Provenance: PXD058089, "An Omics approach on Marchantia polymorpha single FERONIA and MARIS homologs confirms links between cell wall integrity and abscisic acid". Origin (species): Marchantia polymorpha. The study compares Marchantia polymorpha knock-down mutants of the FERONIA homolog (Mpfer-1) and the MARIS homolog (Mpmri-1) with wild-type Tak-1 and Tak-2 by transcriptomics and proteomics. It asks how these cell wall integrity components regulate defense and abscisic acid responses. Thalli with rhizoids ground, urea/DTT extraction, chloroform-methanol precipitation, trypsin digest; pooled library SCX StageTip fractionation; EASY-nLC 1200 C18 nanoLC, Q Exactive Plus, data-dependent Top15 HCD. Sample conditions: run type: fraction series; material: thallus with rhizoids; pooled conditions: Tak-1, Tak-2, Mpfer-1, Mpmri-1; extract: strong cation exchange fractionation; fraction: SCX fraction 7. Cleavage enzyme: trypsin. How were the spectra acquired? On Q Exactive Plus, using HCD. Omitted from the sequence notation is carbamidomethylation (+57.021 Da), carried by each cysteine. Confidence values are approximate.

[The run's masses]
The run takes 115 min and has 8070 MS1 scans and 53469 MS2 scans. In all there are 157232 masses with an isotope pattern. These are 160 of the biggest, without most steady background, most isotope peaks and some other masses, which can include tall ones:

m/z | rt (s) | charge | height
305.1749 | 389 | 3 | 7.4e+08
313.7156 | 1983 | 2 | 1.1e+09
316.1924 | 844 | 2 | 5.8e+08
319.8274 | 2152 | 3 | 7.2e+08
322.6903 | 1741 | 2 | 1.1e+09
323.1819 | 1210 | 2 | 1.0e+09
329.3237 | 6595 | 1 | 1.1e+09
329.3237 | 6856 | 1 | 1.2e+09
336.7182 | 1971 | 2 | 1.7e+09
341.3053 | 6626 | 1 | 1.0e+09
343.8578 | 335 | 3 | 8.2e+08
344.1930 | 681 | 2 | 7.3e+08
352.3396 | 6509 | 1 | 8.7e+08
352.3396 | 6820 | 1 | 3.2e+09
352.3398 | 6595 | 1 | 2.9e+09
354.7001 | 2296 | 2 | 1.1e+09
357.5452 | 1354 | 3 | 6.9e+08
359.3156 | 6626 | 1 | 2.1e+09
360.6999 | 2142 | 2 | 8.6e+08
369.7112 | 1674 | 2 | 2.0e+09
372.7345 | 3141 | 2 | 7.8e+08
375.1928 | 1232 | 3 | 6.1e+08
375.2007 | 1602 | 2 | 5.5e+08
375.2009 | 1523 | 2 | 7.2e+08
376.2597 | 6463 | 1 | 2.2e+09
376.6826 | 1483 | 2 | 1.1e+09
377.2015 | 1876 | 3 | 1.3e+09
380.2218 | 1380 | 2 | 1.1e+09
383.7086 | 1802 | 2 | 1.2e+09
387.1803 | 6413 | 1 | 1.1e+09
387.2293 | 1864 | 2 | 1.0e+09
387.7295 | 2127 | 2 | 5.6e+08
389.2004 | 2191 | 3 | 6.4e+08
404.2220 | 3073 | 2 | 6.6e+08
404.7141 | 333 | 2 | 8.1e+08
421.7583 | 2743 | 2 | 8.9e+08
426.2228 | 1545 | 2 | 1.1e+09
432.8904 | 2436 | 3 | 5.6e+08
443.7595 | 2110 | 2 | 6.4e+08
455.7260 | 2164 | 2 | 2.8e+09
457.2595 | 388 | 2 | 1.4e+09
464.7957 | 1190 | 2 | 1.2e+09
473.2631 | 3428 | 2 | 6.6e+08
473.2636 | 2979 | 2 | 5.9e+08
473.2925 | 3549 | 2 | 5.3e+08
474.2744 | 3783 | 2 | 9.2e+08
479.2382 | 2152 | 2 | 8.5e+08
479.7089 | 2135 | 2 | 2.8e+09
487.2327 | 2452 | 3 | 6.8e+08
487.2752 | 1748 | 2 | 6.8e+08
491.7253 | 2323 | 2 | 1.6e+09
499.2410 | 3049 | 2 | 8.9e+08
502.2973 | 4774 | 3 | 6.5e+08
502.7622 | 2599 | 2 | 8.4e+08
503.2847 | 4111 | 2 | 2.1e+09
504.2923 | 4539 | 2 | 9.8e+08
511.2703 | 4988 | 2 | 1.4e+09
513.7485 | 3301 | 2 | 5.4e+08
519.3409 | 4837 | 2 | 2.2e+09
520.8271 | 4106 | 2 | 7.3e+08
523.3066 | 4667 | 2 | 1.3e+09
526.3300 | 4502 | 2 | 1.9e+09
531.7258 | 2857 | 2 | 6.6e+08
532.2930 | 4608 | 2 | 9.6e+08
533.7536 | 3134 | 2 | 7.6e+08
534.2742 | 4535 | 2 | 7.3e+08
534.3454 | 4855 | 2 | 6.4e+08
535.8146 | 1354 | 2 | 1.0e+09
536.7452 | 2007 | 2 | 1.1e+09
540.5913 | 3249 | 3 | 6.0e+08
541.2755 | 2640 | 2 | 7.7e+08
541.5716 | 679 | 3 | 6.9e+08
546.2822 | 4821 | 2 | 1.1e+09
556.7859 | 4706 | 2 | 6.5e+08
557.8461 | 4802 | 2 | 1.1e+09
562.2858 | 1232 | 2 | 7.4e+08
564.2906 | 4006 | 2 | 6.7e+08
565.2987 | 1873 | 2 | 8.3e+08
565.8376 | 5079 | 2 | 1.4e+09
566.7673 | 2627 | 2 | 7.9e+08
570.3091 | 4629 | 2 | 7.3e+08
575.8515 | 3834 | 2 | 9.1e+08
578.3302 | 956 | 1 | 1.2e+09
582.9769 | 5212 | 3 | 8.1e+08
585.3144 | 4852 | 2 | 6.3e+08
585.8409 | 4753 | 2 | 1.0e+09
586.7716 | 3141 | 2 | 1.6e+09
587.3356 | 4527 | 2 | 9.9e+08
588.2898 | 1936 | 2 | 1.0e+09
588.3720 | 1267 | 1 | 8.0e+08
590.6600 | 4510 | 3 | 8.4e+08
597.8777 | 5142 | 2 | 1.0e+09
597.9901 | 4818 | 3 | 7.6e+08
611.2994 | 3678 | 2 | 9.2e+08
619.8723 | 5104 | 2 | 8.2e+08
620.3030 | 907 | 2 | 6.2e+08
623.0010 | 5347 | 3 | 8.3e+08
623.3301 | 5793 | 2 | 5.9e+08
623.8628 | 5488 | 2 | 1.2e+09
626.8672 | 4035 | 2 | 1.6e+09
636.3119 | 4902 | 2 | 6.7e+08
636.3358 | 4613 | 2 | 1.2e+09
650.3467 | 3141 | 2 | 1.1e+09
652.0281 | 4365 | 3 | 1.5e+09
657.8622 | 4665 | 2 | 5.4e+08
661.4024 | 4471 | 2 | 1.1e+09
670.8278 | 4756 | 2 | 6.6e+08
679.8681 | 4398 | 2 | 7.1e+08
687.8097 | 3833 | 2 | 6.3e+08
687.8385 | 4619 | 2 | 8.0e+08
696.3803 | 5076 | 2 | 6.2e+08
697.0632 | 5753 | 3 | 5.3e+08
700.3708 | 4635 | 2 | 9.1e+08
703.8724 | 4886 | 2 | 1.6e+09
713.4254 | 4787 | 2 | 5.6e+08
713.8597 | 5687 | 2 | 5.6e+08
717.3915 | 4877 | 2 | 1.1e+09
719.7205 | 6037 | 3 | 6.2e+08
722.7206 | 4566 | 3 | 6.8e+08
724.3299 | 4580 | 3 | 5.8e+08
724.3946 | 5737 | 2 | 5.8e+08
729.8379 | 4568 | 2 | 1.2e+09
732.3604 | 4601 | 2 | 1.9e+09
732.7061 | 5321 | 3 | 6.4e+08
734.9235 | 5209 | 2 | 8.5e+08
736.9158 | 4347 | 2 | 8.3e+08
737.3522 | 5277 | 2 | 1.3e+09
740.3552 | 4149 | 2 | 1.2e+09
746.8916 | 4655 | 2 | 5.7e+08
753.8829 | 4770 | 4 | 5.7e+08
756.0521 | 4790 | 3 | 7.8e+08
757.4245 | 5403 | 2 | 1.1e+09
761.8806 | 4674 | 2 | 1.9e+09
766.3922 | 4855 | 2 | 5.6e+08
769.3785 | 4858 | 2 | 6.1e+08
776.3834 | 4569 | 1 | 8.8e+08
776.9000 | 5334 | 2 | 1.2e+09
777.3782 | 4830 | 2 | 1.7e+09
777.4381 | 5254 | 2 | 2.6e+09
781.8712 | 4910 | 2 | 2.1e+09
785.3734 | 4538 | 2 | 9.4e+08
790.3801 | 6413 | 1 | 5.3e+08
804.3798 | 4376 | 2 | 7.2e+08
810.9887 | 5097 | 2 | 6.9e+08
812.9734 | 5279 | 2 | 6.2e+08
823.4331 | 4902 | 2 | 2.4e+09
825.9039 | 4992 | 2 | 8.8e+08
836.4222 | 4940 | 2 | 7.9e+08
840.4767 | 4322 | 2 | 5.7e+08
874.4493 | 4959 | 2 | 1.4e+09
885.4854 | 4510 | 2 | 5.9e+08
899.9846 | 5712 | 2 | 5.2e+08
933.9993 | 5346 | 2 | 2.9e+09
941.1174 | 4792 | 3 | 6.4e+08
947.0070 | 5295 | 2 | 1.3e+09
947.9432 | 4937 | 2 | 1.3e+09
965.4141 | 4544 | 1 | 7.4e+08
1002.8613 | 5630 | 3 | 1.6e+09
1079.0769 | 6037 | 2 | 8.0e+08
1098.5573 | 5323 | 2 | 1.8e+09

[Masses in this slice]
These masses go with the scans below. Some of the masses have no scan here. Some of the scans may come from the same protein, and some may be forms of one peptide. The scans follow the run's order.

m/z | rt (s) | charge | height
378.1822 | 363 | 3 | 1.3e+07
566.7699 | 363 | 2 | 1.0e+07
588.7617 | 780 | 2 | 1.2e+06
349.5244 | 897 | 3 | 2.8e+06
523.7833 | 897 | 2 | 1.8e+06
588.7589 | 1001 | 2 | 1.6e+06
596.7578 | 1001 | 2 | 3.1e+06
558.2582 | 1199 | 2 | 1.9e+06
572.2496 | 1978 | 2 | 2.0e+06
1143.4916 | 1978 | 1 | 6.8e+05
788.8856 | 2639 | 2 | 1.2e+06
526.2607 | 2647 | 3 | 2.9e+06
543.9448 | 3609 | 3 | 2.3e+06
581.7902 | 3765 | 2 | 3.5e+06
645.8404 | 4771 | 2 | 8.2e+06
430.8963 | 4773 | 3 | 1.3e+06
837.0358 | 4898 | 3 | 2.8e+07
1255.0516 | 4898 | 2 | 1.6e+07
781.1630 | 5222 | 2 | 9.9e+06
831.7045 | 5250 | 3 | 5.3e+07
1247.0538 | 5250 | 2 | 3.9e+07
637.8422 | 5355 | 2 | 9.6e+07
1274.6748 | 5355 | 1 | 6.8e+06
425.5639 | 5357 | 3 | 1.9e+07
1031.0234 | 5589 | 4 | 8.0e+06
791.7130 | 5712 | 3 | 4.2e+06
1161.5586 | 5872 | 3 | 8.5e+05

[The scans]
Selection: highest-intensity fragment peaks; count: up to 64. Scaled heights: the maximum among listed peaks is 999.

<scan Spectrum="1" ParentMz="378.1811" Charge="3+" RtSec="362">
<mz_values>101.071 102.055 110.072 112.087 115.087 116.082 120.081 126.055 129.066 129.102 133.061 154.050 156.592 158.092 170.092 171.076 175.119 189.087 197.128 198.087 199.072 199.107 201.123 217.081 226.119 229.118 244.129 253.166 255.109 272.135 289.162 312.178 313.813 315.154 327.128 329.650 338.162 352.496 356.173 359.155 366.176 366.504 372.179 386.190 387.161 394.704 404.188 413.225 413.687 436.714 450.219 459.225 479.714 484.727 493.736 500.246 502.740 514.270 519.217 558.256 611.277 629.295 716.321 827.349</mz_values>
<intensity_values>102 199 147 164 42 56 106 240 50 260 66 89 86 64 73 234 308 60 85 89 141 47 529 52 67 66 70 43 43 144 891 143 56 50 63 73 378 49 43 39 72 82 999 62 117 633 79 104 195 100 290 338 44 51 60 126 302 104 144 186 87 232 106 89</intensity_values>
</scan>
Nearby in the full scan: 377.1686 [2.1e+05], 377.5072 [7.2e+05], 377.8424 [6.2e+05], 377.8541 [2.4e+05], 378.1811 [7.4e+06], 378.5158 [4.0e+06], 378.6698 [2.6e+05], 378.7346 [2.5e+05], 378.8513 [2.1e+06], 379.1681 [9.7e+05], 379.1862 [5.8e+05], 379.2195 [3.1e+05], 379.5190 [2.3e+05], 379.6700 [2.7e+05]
Candidate: QSEIRDDNR
How sure: probable
Source protein: Protein GPR107 (AXG93_1838s1160, A0A176WI25)
Peak annotations:
a1	101.071
Imm-E	102.055
Imm-R-NH3	112.087
y1-NH3	158.092
y1	175.119
internal SE-CO	189.087
b2-H2O	198.087
b2-NH3	199.072
internal SE	217.081
y2-NH3	272.135
y2	289.162
b3-H2O	327.128
y5-NH3++	329.650
y5++	338.162
b6-H2O++	356.173
p-H2O+++	372.179
y6-NH3++	386.190
y3-NH3	387.161
y6++	394.704
y3	404.188
b7-H2O++	413.687
y7-H2O++	450.219
y7++	459.225
b8++	479.714
y8-H2O++	493.736
internal IRDD	500.246
y8++	502.740
y4	519.217
b7-NH3	827.349

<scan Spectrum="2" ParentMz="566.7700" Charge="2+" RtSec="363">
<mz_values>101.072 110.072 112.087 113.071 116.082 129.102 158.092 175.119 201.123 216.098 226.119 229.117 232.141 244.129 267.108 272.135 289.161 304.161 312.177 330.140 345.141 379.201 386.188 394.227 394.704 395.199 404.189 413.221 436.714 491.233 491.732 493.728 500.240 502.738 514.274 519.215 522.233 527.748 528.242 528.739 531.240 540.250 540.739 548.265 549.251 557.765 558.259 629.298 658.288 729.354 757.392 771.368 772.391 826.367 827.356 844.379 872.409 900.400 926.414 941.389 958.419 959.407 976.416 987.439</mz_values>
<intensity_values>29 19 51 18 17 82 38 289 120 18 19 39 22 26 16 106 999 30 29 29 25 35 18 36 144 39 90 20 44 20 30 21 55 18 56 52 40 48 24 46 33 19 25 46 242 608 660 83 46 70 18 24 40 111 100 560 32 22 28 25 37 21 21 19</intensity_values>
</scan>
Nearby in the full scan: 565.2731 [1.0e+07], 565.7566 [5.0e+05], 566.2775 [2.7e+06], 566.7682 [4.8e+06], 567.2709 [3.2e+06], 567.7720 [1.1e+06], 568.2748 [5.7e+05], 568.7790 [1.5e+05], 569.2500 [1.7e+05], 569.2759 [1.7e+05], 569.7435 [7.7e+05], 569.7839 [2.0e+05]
The same neutral mass as scan 1, in a different charge state and at about the same time. Recurring here: that scan's y1, y2, y3, y4, y6++ and y8++.
Candidate: QSEIRDDNR
How sure: secure
Source protein: Protein GPR107 (AXG93_1838s1160, A0A176WI25)
Peak annotations:
a1	101.072
Imm-R-NH3	112.087
y1-NH3	158.092
y1	175.119
b2	216.098
y2-NH3	272.135
y2	289.161
b3	345.141
y6-NH3++	386.188
y6++	394.704
y3	404.189
y8++	502.738
y4	519.215
p-H2O++	557.765
p-NH3++	558.259
y5-NH3	658.288
b6	729.354
y6-NH3	771.368
b7-H2O	826.367
b7-NH3	827.356
b7	844.379
b8-NH3	941.389
b8	958.419
y8-NH3	987.439

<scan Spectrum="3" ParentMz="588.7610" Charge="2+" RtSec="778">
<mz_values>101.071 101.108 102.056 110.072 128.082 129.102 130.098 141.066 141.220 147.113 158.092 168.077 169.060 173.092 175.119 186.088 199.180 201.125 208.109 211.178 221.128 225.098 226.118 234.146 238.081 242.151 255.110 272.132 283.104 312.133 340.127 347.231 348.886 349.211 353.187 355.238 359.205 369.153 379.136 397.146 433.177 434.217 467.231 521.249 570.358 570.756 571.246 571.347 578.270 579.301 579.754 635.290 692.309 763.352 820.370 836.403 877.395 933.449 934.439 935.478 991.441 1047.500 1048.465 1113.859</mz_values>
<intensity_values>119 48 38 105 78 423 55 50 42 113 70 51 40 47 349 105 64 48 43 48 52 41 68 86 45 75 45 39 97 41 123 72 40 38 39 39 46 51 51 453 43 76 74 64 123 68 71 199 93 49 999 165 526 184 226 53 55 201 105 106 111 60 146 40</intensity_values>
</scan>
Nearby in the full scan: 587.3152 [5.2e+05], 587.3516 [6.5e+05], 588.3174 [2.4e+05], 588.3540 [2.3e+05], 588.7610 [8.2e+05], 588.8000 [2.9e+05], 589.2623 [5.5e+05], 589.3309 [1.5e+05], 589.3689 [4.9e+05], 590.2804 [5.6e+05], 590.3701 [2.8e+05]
Candidate: QGGGGGAGGGSGW(ox)R
How sure: favoured
Source protein: RRM domain-containing protein (AXG93_4586s1000, A0A176WDC2), if the peptide is right
Peak annotations:
a1	101.071
a2	158.092
b2-H2O	168.077
b2-NH3	169.060
y1	175.119
b2	186.088
b3-H2O	225.098
b4-NH3	283.104
b5-NH3	340.127
b6-NH3	397.146
y3	434.217
y4	521.249
y5	578.270
p-H2O++	579.754
y6	635.290
y7	692.309
y8	763.352
y9	820.370
y10	877.395
y12	991.441
y13	1048.465

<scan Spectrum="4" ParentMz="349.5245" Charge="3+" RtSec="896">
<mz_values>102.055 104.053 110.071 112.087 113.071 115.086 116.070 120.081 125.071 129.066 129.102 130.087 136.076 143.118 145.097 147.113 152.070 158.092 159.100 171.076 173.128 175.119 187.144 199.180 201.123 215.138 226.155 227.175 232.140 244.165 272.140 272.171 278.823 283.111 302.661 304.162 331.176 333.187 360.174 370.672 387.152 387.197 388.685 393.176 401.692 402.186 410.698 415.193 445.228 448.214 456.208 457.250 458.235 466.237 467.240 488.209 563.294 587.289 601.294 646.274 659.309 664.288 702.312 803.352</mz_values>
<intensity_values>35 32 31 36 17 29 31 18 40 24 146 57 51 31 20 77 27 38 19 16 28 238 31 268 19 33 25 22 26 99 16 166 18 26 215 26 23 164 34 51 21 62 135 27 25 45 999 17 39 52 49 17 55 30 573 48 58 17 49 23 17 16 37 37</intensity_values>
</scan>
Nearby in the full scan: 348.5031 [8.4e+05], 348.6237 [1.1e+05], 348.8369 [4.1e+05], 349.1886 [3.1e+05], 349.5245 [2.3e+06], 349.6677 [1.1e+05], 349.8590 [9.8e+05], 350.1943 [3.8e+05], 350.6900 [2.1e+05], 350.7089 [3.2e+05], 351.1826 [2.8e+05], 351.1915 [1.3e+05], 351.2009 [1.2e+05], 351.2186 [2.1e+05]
Candidate: IITDRDTGR
How sure: secure
Source protein: RRM domain-containing protein (AXG93_4586s1000, A0A176WDC2)
Peak annotations:
Imm-R-NH3	112.087
y1-NH3	158.092
y1	175.119
internal IT-CO	187.144
a2	199.180
internal IT	215.138
b2	227.175
y2	232.140
y5++	302.661
y3	333.187
y6++	360.174
y7-H2O++	401.692
y7-NH3++	402.186
y7++	410.698
y4	448.214
y8-H2O++	458.235
y8++	467.240
internal TDRD	488.209
y5-NH3	587.289
y6-NH3	702.312

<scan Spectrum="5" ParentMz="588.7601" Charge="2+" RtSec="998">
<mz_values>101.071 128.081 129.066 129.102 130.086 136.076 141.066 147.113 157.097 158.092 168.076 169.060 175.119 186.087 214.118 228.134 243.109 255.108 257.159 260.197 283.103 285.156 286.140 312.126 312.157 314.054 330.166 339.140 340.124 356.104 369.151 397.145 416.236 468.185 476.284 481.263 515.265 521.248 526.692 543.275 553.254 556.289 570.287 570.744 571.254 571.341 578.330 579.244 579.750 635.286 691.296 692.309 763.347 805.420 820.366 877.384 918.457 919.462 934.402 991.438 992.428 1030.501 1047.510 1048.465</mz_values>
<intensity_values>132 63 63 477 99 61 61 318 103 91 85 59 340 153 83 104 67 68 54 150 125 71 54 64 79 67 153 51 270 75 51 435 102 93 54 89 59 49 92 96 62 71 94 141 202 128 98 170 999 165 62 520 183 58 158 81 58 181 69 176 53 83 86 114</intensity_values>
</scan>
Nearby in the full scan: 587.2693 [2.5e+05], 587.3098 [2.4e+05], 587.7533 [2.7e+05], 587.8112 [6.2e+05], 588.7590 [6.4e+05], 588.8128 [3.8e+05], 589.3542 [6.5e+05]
Candidate: QGGGGGAGGGSGW(ox)R
How sure: favoured
Source protein: RRM domain-containing protein (AXG93_4586s1000, A0A176WDC2), if the peptide is right
Peak annotations:
a1	101.071
internal GA	129.066
a2	158.092
b2-H2O	168.076
b2-NH3	169.060
y1	175.119
b2	186.087
b3	243.109
b4-NH3	283.103
b5-H2O	339.140
b5-NH3	340.124
b6-NH3	397.145
b7-NH3	468.185
y4	521.248
p-H2O++	579.750
y6	635.286
y7	692.309
y8	763.347
y9	820.366
y10	877.384
y11	934.402
y12	991.438
y13	1048.465

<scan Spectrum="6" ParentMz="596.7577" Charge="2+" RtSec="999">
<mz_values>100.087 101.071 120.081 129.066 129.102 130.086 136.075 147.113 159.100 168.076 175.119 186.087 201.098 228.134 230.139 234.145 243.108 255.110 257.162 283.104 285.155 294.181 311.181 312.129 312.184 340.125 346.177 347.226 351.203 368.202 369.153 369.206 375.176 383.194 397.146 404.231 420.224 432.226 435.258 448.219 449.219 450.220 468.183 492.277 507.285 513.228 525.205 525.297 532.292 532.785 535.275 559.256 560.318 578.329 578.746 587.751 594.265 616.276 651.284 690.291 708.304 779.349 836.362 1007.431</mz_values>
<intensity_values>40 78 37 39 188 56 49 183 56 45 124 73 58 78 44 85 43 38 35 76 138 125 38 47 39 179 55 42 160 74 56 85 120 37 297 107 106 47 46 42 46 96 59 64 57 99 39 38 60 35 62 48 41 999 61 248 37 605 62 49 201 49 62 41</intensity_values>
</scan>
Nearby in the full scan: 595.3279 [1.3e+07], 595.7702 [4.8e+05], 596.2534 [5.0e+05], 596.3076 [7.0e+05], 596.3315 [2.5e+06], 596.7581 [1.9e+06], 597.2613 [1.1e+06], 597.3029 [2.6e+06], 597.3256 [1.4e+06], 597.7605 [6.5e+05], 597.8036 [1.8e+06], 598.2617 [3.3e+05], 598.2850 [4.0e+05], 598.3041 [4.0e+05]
Candidate: QGGGGGAGGGSGW(diox)R
How sure: probable
Source protein: RRM domain-containing protein (AXG93_4586s1000, A0A176WDC2)
Peak annotations:
a1	101.071
b2-H2O	168.076
y1	175.119
b2	186.087
b3	243.108
b4-NH3	283.104
b5-NH3	340.125
y2-H2O	375.176
b6-NH3	397.146
b7-NH3	468.183
b8-NH3	525.205
p-H2O++	587.751
y5	594.265
y6	651.284
y7-H2O	690.291
y7	708.304
y8	779.349
y9	836.362
y12	1007.431

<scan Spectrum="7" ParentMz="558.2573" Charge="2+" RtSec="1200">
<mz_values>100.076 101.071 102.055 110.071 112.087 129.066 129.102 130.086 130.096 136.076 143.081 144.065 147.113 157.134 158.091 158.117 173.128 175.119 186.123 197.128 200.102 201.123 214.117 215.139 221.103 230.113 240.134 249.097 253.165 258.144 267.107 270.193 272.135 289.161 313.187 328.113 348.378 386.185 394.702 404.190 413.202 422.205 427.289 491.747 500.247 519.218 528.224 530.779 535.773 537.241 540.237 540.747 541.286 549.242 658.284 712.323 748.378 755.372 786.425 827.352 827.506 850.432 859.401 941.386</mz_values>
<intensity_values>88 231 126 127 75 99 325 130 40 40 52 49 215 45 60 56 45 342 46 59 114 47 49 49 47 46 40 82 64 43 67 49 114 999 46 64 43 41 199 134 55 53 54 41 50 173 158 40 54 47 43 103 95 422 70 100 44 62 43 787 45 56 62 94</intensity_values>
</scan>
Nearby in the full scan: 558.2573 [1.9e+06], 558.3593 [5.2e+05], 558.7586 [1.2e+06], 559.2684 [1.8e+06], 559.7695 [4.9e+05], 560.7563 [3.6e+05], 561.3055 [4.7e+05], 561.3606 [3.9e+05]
Compared with scan 1, the neutral mass is about 17.02 Da lighter. Shared peaks include that scan's y1, y2, y3, y4 and y6++.
Candidate: (pyro)-QSEIRDDNR
How sure: secure
Source protein: Protein GPR107 (AXG93_1838s1160, A0A176WI25)
Peak annotations:
Imm-Q	101.071
Imm-E	102.055
Imm-R-NH3	112.087
y1-NH3	158.091
y1	175.119
internal IR	270.193
y2-NH3	272.135
y2	289.161
b3	328.113
y6++	394.702
y3	404.190
internal IRDD	500.247
y4	519.218
y5-NH3	658.284
b6	712.323
b7	827.352
b8	941.386

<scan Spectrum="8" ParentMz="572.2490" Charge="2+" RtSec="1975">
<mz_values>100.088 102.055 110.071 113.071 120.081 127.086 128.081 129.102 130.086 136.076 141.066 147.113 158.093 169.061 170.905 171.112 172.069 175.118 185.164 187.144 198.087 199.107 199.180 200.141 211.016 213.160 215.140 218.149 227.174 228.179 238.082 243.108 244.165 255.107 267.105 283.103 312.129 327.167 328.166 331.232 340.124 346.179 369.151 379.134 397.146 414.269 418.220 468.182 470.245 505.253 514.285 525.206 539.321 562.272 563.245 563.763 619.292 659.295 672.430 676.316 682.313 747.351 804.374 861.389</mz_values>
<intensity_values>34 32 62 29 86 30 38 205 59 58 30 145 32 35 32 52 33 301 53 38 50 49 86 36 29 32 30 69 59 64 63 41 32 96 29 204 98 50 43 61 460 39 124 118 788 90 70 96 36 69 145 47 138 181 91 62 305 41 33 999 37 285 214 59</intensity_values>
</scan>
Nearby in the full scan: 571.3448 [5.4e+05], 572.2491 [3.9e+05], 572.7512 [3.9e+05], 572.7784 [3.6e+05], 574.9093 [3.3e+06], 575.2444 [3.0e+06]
Candidate: (pyro)-QGGGGGAGGGSGWR
How sure: secure
Source protein: RRM domain-containing protein (AXG93_4586s1000, A0A176WDC2)
Peak annotations:
a2	141.066
y1-NH3	158.093
b2	169.061
y1	175.118
a3	198.087
internal GGGA	243.108
a4	255.107
b4	283.103
a5	312.129
b5	340.124
a6	369.151
b6-H2O	379.134
b6	397.146
y3	418.220
b7	468.182
y4	505.253
b8	525.206
y5	562.272
p-H2O++	563.245
y6	619.292
y7-NH3	659.295
y7	676.316
y8	747.351
y9	804.374
y10	861.389

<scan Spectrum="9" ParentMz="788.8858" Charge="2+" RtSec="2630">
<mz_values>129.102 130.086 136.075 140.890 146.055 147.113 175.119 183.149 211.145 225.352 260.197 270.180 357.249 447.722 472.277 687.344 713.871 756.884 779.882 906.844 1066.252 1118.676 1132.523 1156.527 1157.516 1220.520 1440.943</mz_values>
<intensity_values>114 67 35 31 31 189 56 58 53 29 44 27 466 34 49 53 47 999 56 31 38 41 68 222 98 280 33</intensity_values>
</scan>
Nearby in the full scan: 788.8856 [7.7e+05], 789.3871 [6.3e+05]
Candidate: SRSENLAAM(ox)EDPLK
How sure: probable
Source protein: ATP-dependent Clp protease proteolytic subunit (AXG93_154s1140, A0A176VID4)
Peak annotations:
y1-H2O	129.102
y1-NH3	130.086
y1	147.113
y2	260.197
y3	357.249
y4	472.277
b6	687.344
p-CH4SO++	756.884
p-H2O++	779.882
b11-CH4SO	1156.527
b11	1220.520

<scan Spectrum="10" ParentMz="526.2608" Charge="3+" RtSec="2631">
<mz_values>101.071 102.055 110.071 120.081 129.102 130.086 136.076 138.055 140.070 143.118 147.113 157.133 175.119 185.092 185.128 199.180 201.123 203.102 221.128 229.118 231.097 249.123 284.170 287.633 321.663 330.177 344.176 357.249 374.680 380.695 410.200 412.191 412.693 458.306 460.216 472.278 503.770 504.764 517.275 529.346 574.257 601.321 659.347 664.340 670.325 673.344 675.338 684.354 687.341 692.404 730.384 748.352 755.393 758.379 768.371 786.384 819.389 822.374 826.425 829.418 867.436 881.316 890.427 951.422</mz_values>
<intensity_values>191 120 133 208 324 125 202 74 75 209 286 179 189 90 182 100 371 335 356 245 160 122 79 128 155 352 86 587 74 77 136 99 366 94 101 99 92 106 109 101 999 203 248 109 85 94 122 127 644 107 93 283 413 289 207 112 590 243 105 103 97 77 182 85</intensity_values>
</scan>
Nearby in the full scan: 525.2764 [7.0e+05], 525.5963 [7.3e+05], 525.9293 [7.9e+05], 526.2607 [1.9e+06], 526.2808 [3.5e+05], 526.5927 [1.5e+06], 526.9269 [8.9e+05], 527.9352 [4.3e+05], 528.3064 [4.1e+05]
Same neutral mass as scan 9, in a different charge state and at about the same time. Shared peaks include that scan's b6, y1, y3 and y4.
Candidate: SRSENLAAM(ox)EDPLK
How sure: secure
Source protein: ATP-dependent Clp protease proteolytic subunit (AXG93_154s1140, A0A176VID4)
Peak annotations:
Imm-E	102.055
y1-H2O	129.102
y1-NH3	130.086
y1	147.113
b5++	287.633
b6++	344.176
y3	357.249
y6++	374.680
y7++	410.200
b4	460.216
y4	472.278
b5	574.257
y5	601.321
a6	659.347
y6-CH4SO	684.354
b6	687.341
a7	730.384
y6	748.352
y7-CH4SO	755.393
b7	758.379
y7	819.389
y8-CH4SO	826.425
b8	829.418
y8	890.427

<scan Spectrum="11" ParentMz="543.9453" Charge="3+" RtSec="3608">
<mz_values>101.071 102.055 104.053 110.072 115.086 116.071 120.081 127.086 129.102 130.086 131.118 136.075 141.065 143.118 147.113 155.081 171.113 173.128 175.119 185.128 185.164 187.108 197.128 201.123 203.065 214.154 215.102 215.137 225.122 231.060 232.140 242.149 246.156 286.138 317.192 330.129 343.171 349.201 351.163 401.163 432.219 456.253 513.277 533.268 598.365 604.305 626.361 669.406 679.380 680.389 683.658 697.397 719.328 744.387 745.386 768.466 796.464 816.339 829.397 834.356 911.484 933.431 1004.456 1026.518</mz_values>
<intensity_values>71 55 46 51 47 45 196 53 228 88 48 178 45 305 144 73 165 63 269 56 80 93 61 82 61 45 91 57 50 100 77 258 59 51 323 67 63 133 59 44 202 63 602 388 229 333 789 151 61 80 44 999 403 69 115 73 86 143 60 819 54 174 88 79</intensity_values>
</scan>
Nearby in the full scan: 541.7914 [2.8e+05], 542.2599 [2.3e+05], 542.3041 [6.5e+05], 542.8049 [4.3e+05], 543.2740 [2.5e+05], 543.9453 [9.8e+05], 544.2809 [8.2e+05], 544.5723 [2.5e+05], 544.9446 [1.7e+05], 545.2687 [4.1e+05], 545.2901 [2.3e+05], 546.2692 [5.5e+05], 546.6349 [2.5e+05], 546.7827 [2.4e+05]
Candidate: RADIGIAVDDATDAAR
How sure: secure
Source protein: Plasma membrane ATPase (Mp_4g06820, A0AAF6B760)
Peak annotations:
internal IG-CO	143.118
internal IG	171.113
y1	175.119
internal IA	185.128
internal VD-CO	187.108
internal DD-CO	203.065
internal VD	215.102
internal DD	231.060
internal GIA	242.149
y2	246.156
internal DIG	286.138
y3	317.192
internal VDD	330.129
b3	343.171
b7++	349.201
y7-H2O++	351.163
internal AVDD	401.163
y4	432.219
b4	456.253
b5	513.277
y5	533.268
a6	598.365
y6	604.305
b6	626.361
a7	669.406
b7-H2O	679.380
b7	697.397
y7	719.328
a8	768.466
b8	796.464
y8-H2O	816.339
y8	834.356
b9	911.484
y9	933.431
y10	1004.456
b10	1026.518

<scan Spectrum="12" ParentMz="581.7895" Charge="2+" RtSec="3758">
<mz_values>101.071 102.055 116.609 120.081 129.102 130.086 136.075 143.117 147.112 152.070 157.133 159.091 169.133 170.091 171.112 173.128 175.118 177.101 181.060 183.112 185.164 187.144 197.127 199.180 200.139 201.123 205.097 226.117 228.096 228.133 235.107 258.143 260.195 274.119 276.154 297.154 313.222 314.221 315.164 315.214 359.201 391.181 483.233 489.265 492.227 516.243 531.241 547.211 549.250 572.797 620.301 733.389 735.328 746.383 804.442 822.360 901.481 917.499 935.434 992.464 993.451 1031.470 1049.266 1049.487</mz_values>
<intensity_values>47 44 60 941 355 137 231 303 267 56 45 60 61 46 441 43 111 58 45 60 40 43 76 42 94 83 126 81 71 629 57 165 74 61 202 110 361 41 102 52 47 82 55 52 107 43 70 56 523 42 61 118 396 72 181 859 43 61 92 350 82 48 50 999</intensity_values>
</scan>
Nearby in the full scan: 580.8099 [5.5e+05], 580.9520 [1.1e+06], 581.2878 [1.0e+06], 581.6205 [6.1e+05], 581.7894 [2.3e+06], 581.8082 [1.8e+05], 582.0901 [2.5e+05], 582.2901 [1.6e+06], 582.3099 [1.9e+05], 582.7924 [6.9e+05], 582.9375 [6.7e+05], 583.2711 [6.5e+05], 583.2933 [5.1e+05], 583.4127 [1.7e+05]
Candidate: IGGLSWGTDEK
How sure: secure
Source protein: RRM domain-containing protein (AXG93_4586s1000, A0A176WDC2)
Peak annotations:
Imm-E	102.055
y1-H2O	129.102
y1-NH3	130.086
a2	143.117
y1	147.112
Imm-W	159.091
b2	171.112
internal LS-CO	173.128
internal LS-H2O	183.112
a3	200.139
internal LS	201.123
b3	228.133
y2-H2O	258.143
internal SW	274.119
y2	276.154
internal GGLS	315.164
y3	391.181
y4	492.227
y10-H2O++	516.243
y5-H2O	531.241
y5	549.250
y6	735.328
y7	822.360
y8	935.434
y9	992.464
y10-H2O	1031.470
y10	1049.487

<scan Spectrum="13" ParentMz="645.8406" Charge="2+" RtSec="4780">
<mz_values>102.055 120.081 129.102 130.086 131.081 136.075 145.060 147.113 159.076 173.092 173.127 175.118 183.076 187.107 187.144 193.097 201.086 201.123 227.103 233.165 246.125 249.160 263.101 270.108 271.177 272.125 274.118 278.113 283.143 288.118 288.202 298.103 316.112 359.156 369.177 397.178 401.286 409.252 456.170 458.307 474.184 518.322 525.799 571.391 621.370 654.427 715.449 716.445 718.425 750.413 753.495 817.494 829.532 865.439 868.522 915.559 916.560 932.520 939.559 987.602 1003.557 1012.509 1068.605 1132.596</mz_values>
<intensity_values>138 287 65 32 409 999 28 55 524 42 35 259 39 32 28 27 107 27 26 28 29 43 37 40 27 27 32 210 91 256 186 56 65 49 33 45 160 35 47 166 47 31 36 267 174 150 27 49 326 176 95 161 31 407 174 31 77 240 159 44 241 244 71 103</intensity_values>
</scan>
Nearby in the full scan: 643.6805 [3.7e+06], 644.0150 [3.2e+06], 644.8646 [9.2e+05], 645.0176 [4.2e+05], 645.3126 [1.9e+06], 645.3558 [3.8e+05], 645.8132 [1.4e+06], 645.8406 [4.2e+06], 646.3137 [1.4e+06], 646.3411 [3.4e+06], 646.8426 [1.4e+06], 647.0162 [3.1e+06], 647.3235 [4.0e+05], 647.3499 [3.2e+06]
Candidate: SAEADVM(ox)GLLLR
How sure: secure
Source protein: ATP-dependent Clp protease proteolytic subunit (AXG93_154s1140, A0A176VID4)
Peak annotations:
Imm-E	102.055
a2	131.081
b2	159.076
internal AE-CO	173.092
y1	175.118
internal AE-H2O	183.076
internal AE	201.086
b3-H2O	270.108
y2-NH3	271.177
internal AEA	272.125
b3	288.118
y2	288.202
internal EAD-H2O	298.103
internal EAD	316.112
b4	359.156
y3	401.286
y7++	409.252
b5-H2O	456.170
b5	474.184
y5	571.391
y6-CH4SO	654.427
y6	718.425
y7-CH4SO	753.495
y7	817.494
y8-CH4SO	868.522
y8	932.520
y9-CH4SO	939.559
y9	1003.557
y10-CH4SO	1068.605
y10	1132.596

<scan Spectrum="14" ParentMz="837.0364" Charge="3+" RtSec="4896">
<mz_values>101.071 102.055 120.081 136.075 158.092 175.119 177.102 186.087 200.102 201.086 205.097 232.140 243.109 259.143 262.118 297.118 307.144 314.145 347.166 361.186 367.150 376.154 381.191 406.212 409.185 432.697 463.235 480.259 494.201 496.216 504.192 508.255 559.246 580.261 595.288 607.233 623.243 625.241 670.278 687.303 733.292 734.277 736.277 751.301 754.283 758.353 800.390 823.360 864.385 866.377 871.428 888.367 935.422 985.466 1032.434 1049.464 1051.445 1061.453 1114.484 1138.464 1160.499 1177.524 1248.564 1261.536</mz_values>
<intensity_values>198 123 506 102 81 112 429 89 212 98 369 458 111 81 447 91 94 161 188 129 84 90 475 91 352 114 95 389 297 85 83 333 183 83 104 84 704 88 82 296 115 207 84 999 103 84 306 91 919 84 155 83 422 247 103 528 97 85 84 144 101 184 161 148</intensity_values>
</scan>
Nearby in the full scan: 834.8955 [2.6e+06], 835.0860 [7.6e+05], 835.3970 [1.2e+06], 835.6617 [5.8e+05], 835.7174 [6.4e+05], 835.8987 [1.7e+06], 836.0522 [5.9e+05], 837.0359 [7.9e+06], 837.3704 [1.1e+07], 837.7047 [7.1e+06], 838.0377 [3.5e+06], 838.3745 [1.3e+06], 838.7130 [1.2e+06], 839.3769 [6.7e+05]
Candidate: GFGFVSYTSDAEAQNALQEM(ox)DGR
How sure: secure
Source protein: RRM domain-containing protein (AXG93_4586s1000, A0A176WDC2)
Peak annotations:
Imm-Q	101.071
Imm-E	102.055
Imm-F	120.081
Imm-Y	136.075
y1-NH3	158.092
y1	175.119
a2	177.102
internal NA	186.087
internal AQ	200.102
internal AE	201.086
b2	205.097
y2	232.140
internal QN	243.109
b3	262.118
internal AQN	314.145
y3	347.166
y6-H2O++	367.150
y6++	376.154
a4	381.191
b4	409.185
y7++	432.697
a5	480.259
y4	494.201
b5	508.255
y5-CH4SO	559.246
y10-H2O++	580.261
b6	595.288
y5	623.243
y6-CH4SO	687.303
y6-H2O	733.292
y6-NH3	734.277
y6	751.301
b7	758.353
y7-CH4SO	800.390
y7	864.385
y8-CH4SO	871.428
y8	935.422
y9-CH4SO	985.466
y9-NH3	1032.434
y9	1049.464
b10	1061.453
b11-H2O	1114.484
y10-NH3	1160.499
y10	1177.524
y11	1248.564
b12	1261.536

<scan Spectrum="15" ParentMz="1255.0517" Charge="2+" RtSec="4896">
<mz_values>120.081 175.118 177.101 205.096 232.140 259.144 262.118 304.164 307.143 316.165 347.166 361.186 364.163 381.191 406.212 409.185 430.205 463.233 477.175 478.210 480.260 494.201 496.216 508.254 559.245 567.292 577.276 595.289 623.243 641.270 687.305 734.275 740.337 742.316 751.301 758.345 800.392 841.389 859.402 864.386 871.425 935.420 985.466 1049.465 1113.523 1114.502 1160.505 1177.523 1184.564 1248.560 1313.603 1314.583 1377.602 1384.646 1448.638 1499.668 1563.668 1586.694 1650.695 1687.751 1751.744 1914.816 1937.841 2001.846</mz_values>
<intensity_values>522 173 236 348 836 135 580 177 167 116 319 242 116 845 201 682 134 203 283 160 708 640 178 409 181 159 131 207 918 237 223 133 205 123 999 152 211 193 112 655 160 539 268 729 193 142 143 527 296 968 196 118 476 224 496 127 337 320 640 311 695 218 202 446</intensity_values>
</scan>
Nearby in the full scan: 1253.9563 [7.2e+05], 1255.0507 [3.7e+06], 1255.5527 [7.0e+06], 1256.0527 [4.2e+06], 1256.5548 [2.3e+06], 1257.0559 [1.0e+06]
The same neutral mass as scan 14, at another charge and at about the same time. Shared peaks include that scan's y4, y5, y6, y7, y8, y9, y10 and y11.
Candidate: GFGFVSYTSDAEAQNALQEM(ox)DGR
How sure: secure
Source protein: RRM domain-containing protein (AXG93_4586s1000, A0A176WDC2)
Peak annotations:
Imm-F	120.081
y1	175.118
a2	177.101
b2	205.096
y2	232.140
b3	262.118
internal GFV	304.164
y3	347.166
a4	381.191
b4	409.185
y4-CH4SO	430.205
y4-NH3	477.175
a5	480.260
y4	494.201
b5	508.254
y5-CH4SO	559.245
a6	567.292
b6-H2O	577.276
b6	595.289
y5	623.243
y6-CH4SO	687.305
y6-NH3	734.275
b7-H2O	740.337
y6	751.301
b7	758.345
y7-CH4SO	800.392
b8-H2O	841.389
b8	859.402
y7	864.386
y8-CH4SO	871.425
y8	935.420
y9-CH4SO	985.466
y9	1049.465
y10-CH4SO	1113.523
y10-NH3	1160.505
y10	1177.523
y11-CH4SO	1184.564
y11	1248.560
y12-CH4SO	1313.603
y12	1377.602
y13-CH4SO	1384.646
y13	1448.638
y14-CH4SO	1499.668
y14	1563.668
y15-CH4SO	1586.694
y15	1650.695
y16-CH4SO	1687.751
y16	1751.744
y17	1914.816
y18-CH4SO	1937.841
y18	2001.846

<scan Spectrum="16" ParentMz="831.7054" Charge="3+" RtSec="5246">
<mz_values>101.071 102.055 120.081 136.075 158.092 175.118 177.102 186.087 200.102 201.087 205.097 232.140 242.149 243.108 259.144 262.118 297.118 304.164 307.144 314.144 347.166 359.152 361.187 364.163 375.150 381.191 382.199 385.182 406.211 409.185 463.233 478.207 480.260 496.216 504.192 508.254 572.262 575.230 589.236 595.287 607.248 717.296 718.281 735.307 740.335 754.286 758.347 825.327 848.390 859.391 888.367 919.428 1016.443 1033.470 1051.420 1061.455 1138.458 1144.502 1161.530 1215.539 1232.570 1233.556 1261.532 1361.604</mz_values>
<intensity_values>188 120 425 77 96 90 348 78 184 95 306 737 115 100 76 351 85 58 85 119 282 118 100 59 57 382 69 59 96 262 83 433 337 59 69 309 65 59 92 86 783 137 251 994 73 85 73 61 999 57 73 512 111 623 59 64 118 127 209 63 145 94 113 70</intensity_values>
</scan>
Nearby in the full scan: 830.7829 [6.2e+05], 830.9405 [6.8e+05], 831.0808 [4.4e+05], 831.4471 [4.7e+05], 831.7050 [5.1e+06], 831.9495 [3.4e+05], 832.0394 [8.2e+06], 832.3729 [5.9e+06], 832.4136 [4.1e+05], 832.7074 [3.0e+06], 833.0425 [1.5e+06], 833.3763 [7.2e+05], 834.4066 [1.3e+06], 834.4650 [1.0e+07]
Relative to scan 14, this peptide measures about 15.99 Da lighter. Shared peaks include scan 14's b5, b6, b7, b10, b12, y1, y2 and y3. Shifted by that mass: scan 14's y4 to 478.207, y5 to 607.248, y6 to 735.307, y7 to 848.390, y8 to 919.428.
Candidate: GFGFVSYTSDAEAQNALQEMDGR
How sure: secure
Source protein: RRM domain-containing protein (AXG93_4586s1000, A0A176WDC2)
Peak annotations:
Imm-Q	101.071
Imm-E	102.055
Imm-F	120.081
Imm-Y	136.075
y1-NH3	158.092
y1	175.118
a2	177.102
internal NA	186.087
internal AQ	200.102
internal AE	201.087
b2	205.097
y2	232.140
internal LQ	242.149
internal QN	243.108
b3	262.118
internal GFV	304.164
internal AQN	314.144
y3	347.166
y6-H2O++	359.152
internal TSDA	375.150
a4	381.191
internal AQNA	385.182
b4	409.185
y4	478.207
a5	480.260
b5	508.254
y10-H2O++	572.262
y5-H2O	589.236
b6	595.287
y5	607.248
y6-H2O	717.296
y6-NH3	718.281
y6	735.307
b7-H2O	740.335
b7	758.347
y7	848.390
b8	859.391
y8	919.428
y9-NH3	1016.443
y9	1033.470
b10	1061.455
y10-NH3	1144.502
y10	1161.530
y11-NH3	1215.539
y11	1232.570
b12	1261.532
y12	1361.604

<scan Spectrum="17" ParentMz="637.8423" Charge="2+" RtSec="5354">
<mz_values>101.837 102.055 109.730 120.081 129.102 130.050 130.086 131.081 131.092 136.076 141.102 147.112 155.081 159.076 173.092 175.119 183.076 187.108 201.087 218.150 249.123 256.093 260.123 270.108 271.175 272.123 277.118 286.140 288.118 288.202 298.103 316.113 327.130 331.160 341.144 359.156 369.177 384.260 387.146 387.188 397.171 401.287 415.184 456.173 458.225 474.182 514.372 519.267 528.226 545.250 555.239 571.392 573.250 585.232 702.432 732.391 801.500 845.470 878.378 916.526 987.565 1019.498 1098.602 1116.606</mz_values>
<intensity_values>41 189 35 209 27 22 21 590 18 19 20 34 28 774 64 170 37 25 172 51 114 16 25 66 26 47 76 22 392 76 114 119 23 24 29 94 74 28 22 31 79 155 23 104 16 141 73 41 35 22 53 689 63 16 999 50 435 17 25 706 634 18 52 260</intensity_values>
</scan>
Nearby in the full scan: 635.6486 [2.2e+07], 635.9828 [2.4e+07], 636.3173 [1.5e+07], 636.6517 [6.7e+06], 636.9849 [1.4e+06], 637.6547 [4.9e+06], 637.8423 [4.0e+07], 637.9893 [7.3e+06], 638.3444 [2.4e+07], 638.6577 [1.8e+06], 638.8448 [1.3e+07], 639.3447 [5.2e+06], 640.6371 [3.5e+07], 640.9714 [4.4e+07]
Compared with scan 13, this peptide measures about 16.00 Da lighter. Recurring here: that scan's b2, b3, b4, b5, y1, y2, y3 and y5. Shifted by that mass: scan 13's y6 to 702.432, y7 to 801.500, y8 to 916.526, y9 to 987.565, y10 to 1116.606.
Candidate: SAEADVMGLLLR
How sure: secure
Source protein: ATP-dependent Clp protease proteolytic subunit (AXG93_154s1140, A0A176VID4)
Peak annotations:
Imm-E	102.055
a2	131.081
b2	159.076
internal AE-CO	173.092
y1	175.119
internal AE-H2O	183.076
internal AE	201.087
a3	260.123
b3-H2O	270.108
y2-NH3	271.175
internal AEA	272.123
internal ADV	286.140
b3	288.118
y2	288.202
internal EAD-H2O	298.103
internal EAD	316.113
a4	331.160
b4-H2O	341.144
b4	359.156
y3-NH3	384.260
y3	401.287
internal EADV	415.184
b5-H2O	456.173
b5	474.182
y4	514.372
b6-H2O	555.239
y5	571.392
b6	573.250
y6	702.432
y7	801.500
y8	916.526
y9	987.565
y10-H2O	1098.602
y10	1116.606

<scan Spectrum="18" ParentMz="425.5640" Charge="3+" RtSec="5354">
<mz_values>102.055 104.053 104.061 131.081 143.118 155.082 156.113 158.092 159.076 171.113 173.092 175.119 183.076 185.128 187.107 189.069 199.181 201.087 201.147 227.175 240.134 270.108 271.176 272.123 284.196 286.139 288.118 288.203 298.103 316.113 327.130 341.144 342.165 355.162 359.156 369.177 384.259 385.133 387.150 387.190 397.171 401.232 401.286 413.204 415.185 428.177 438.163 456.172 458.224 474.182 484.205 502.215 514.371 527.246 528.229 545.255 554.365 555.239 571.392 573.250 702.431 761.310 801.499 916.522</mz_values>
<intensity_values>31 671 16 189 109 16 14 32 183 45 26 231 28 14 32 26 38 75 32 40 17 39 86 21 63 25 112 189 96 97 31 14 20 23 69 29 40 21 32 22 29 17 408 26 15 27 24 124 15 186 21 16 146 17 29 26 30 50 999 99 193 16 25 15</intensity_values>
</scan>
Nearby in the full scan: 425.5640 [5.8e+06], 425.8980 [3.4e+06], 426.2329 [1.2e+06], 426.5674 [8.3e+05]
The same neutral mass as scan 17, in a different charge state and at about the same time. The peaks in common include that scan's y1, y2, y3, y4, y5, y6, y7 and y8.
Candidate: SAEADVMGLLLR
How sure: secure
Source protein: ATP-dependent Clp protease proteolytic subunit (AXG93_154s1140, A0A176VID4)
Peak annotations:
Imm-E	102.055
Imm-M	104.053
a2	131.081
internal GL-CO	143.118
y1-NH3	158.092
b2	159.076
internal GL	171.113
internal AE-CO	173.092
y1	175.119
internal AE-H2O	183.076
internal MG	189.069
internal LL-CO	199.181
internal AE	201.087
y3++	201.147
internal LL	227.175
b3-H2O	270.108
y2-NH3	271.176
internal AEA	272.123
internal GLL	284.196
internal ADV	286.139
b3	288.118
y2	288.203
internal EAD-H2O	298.103
internal EAD	316.113
b4-H2O	341.144
b4	359.156
y3-NH3	384.259
internal AEAD	387.150
y3	401.286
internal EADV	415.185
b5-H2O	456.172
b5	474.182
y4	514.371
a6	545.255
y5-NH3	554.365
b6-H2O	555.239
y5	571.392
b6	573.250
y6	702.431
b8	761.310
y7	801.499
y8	916.522

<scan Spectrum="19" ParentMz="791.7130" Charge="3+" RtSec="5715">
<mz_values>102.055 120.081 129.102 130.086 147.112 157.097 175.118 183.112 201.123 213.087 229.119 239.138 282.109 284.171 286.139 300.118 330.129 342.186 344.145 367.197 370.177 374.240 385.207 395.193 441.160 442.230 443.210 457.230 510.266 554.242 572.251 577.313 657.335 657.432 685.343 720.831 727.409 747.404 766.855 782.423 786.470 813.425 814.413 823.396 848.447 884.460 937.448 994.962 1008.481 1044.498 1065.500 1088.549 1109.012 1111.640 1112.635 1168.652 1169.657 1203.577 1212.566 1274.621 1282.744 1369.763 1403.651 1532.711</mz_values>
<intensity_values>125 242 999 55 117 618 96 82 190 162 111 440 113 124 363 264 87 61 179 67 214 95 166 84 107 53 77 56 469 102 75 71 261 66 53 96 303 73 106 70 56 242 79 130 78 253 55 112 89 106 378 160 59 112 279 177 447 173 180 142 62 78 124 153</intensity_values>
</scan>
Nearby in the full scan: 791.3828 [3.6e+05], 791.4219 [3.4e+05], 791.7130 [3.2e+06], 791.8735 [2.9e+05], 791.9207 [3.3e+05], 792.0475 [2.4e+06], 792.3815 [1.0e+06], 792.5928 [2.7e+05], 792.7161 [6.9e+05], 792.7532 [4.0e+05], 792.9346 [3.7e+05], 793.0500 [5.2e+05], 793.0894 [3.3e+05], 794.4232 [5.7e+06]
Candidate: GVEVDDLIEEADGFAGVFPEHK
How sure: secure
Source protein: Plasma membrane ATPase (Mp_4g06820, A0AAF6B760)
Peak annotations:
Imm-E	102.055
Imm-F	120.081
a2	129.102
y1-NH3	130.086
y1	147.112
b2	157.097
internal VE-CO	201.123
internal VE	229.119
y2	284.171
b3	286.139
internal VDD	330.129
internal EVD	344.145
b4-H2O	367.197
b4	385.207
internal VEVD	443.210
internal DDLI	457.230
y4	510.266
y5	657.335
y14++	766.855
y7	813.425
y15++	823.396
y8	884.460
y17++	937.448
y18++	994.962
y19++	1044.498
y10	1088.549
y20++	1109.012
y11	1203.577
y12	1274.621
y13	1403.651
y14	1532.711

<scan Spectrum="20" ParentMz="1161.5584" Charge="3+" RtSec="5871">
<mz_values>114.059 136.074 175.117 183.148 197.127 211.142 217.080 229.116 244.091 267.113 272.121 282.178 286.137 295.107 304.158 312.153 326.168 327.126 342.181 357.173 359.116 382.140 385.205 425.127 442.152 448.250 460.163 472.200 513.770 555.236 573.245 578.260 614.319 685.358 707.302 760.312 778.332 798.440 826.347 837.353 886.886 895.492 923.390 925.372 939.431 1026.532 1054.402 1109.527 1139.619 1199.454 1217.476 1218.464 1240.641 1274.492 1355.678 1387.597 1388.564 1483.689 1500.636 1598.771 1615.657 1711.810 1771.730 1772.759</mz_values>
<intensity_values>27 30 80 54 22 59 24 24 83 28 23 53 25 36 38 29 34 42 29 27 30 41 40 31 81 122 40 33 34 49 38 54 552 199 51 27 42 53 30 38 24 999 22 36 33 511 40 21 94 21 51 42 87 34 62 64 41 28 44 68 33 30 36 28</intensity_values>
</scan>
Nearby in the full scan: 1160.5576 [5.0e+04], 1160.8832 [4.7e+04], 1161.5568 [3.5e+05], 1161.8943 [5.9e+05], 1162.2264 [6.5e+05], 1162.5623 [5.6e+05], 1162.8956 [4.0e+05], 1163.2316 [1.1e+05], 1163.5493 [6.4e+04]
Candidate: YMSPVEAM(ox)EYGLLDGVIDQDTIMPLAPNVER
How sure: secure
Source protein: ATP-dependent Clp protease proteolytic subunit (AXG93_154s1140, A0A176VID4)
Peak annotations:
Imm-Y	136.074
y1	175.117
internal PL-CO	183.148
internal PV	197.127
internal PL	211.142
internal DT	217.080
internal VE	229.116
internal DQ	244.091
a2	267.113
internal DGV	272.121
internal PLA	282.178
internal LDG	286.137
b2	295.107
y2	304.158
internal PVE	326.168
internal IMP	342.181
internal IDQ	357.173
internal DQD	359.116
b3	382.140
internal LDGV	385.205
y8++	448.250
internal DQDT	460.163
internal IDQD	472.200
y9++	513.770
b5	578.260
y5	614.319
y6	685.358
b6	707.302
b7	778.332
y7	798.440
y8	895.492
b8	925.372
y9	1026.532
y10	1139.619
b10-H2O	1199.454
b10	1217.476
b11	1274.492
y12	1355.678
y14	1598.771

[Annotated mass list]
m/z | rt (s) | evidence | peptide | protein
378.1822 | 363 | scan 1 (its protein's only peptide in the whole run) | QSEIRDDNR | Protein GPR107 (A0A176WI25) (rests on one peptide)
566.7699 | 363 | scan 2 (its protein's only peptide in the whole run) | QSEIRDDNR | Protein GPR107 (A0A176WI25) (rests on one peptide)
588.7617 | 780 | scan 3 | QGGGGGAGGGSGW(ox)R (uncertain) | RRM domain-containing protein (A0A176WDC2), if the peptide is right
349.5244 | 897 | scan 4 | IITDRDTGR | RRM domain-containing protein (A0A176WDC2)
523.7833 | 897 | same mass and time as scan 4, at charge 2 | IITDRDTGR | RRM domain-containing protein (A0A176WDC2)
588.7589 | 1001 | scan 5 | QGGGGGAGGGSGW(ox)R (uncertain) | RRM domain-containing protein (A0A176WDC2), if the peptide is right
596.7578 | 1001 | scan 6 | QGGGGGAGGGSGW(diox)R | RRM domain-containing protein (A0A176WDC2)
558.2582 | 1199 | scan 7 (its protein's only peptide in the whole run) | (pyro)-QSEIRDDNR | Protein GPR107 (A0A176WI25) (rests on one peptide)
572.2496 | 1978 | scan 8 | (pyro)-QGGGGGAGGGSGWR | RRM domain-containing protein (A0A176WDC2)
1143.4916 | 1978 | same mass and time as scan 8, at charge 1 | (pyro)-QGGGGGAGGGSGWR | RRM domain-containing protein (A0A176WDC2)
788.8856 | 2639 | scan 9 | SRSENLAAM(ox)EDPLK | ATP-dependent Clp protease proteolytic subunit (A0A176VID4)
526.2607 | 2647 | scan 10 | SRSENLAAM(ox)EDPLK | ATP-dependent Clp protease proteolytic subunit (A0A176VID4)
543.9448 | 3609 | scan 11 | RADIGIAVDDATDAAR | Plasma membrane ATPase (A0AAF6B760)
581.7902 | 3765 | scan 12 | IGGLSWGTDEK | RRM domain-containing protein (A0A176WDC2)
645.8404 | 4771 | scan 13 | SAEADVM(ox)GLLLR | ATP-dependent Clp protease proteolytic subunit (A0A176VID4)
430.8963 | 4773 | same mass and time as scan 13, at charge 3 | SAEADVM(ox)GLLLR | ATP-dependent Clp protease proteolytic subunit (A0A176VID4)
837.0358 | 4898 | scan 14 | GFGFVSYTSDAEAQNALQEM(ox)DGR | RRM domain-containing protein (A0A176WDC2)
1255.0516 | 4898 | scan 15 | GFGFVSYTSDAEAQNALQEM(ox)DGR | RRM domain-containing protein (A0A176WDC2)
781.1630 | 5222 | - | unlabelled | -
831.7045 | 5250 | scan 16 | GFGFVSYTSDAEAQNALQEMDGR | RRM domain-containing protein (A0A176WDC2)
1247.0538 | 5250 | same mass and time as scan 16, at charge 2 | GFGFVSYTSDAEAQNALQEMDGR | RRM domain-containing protein (A0A176WDC2)
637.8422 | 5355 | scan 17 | SAEADVMGLLLR | ATP-dependent Clp protease proteolytic subunit (A0A176VID4)
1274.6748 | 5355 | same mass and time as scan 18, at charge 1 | SAEADVMGLLLR | ATP-dependent Clp protease proteolytic subunit (A0A176VID4)
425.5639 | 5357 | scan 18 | SAEADVMGLLLR | ATP-dependent Clp protease proteolytic subunit (A0A176VID4)
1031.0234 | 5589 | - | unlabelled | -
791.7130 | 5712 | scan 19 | GVEVDDLIEEADGFAGVFPEHK | Plasma membrane ATPase (A0AAF6B760)
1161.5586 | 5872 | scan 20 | YMSPVEAM(ox)EYGLLDGVIDQDTIMPLAPNVER | ATP-dependent Clp protease proteolytic subunit (A0A176VID4)

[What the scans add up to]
- Scans 4, 6, 8, 12, 14, 15 and 16: 4 peptides of RRM domain-containing protein (AXG93_4586s1000, A0A176WDC2). These scans cover residues 42-52, 69-77, 80-102 and 144-157 of its 174 residues. Scans 3 and 5 may belong here too.
- Scans 9, 10, 13, 17, 18 and 20: 3 peptides of ATP-dependent Clp protease proteolytic subunit (AXG93_154s1140, A0A176VID4). These scans cover residues 103-114, 262-292 and 295-308 of its 320 residues.
- Scans 11 and 19: 2 peptides of Plasma membrane ATPase (Mp_4g06820, A0AAF6B760). These scans cover residues 561-582 and 611-626 of its 877 residues.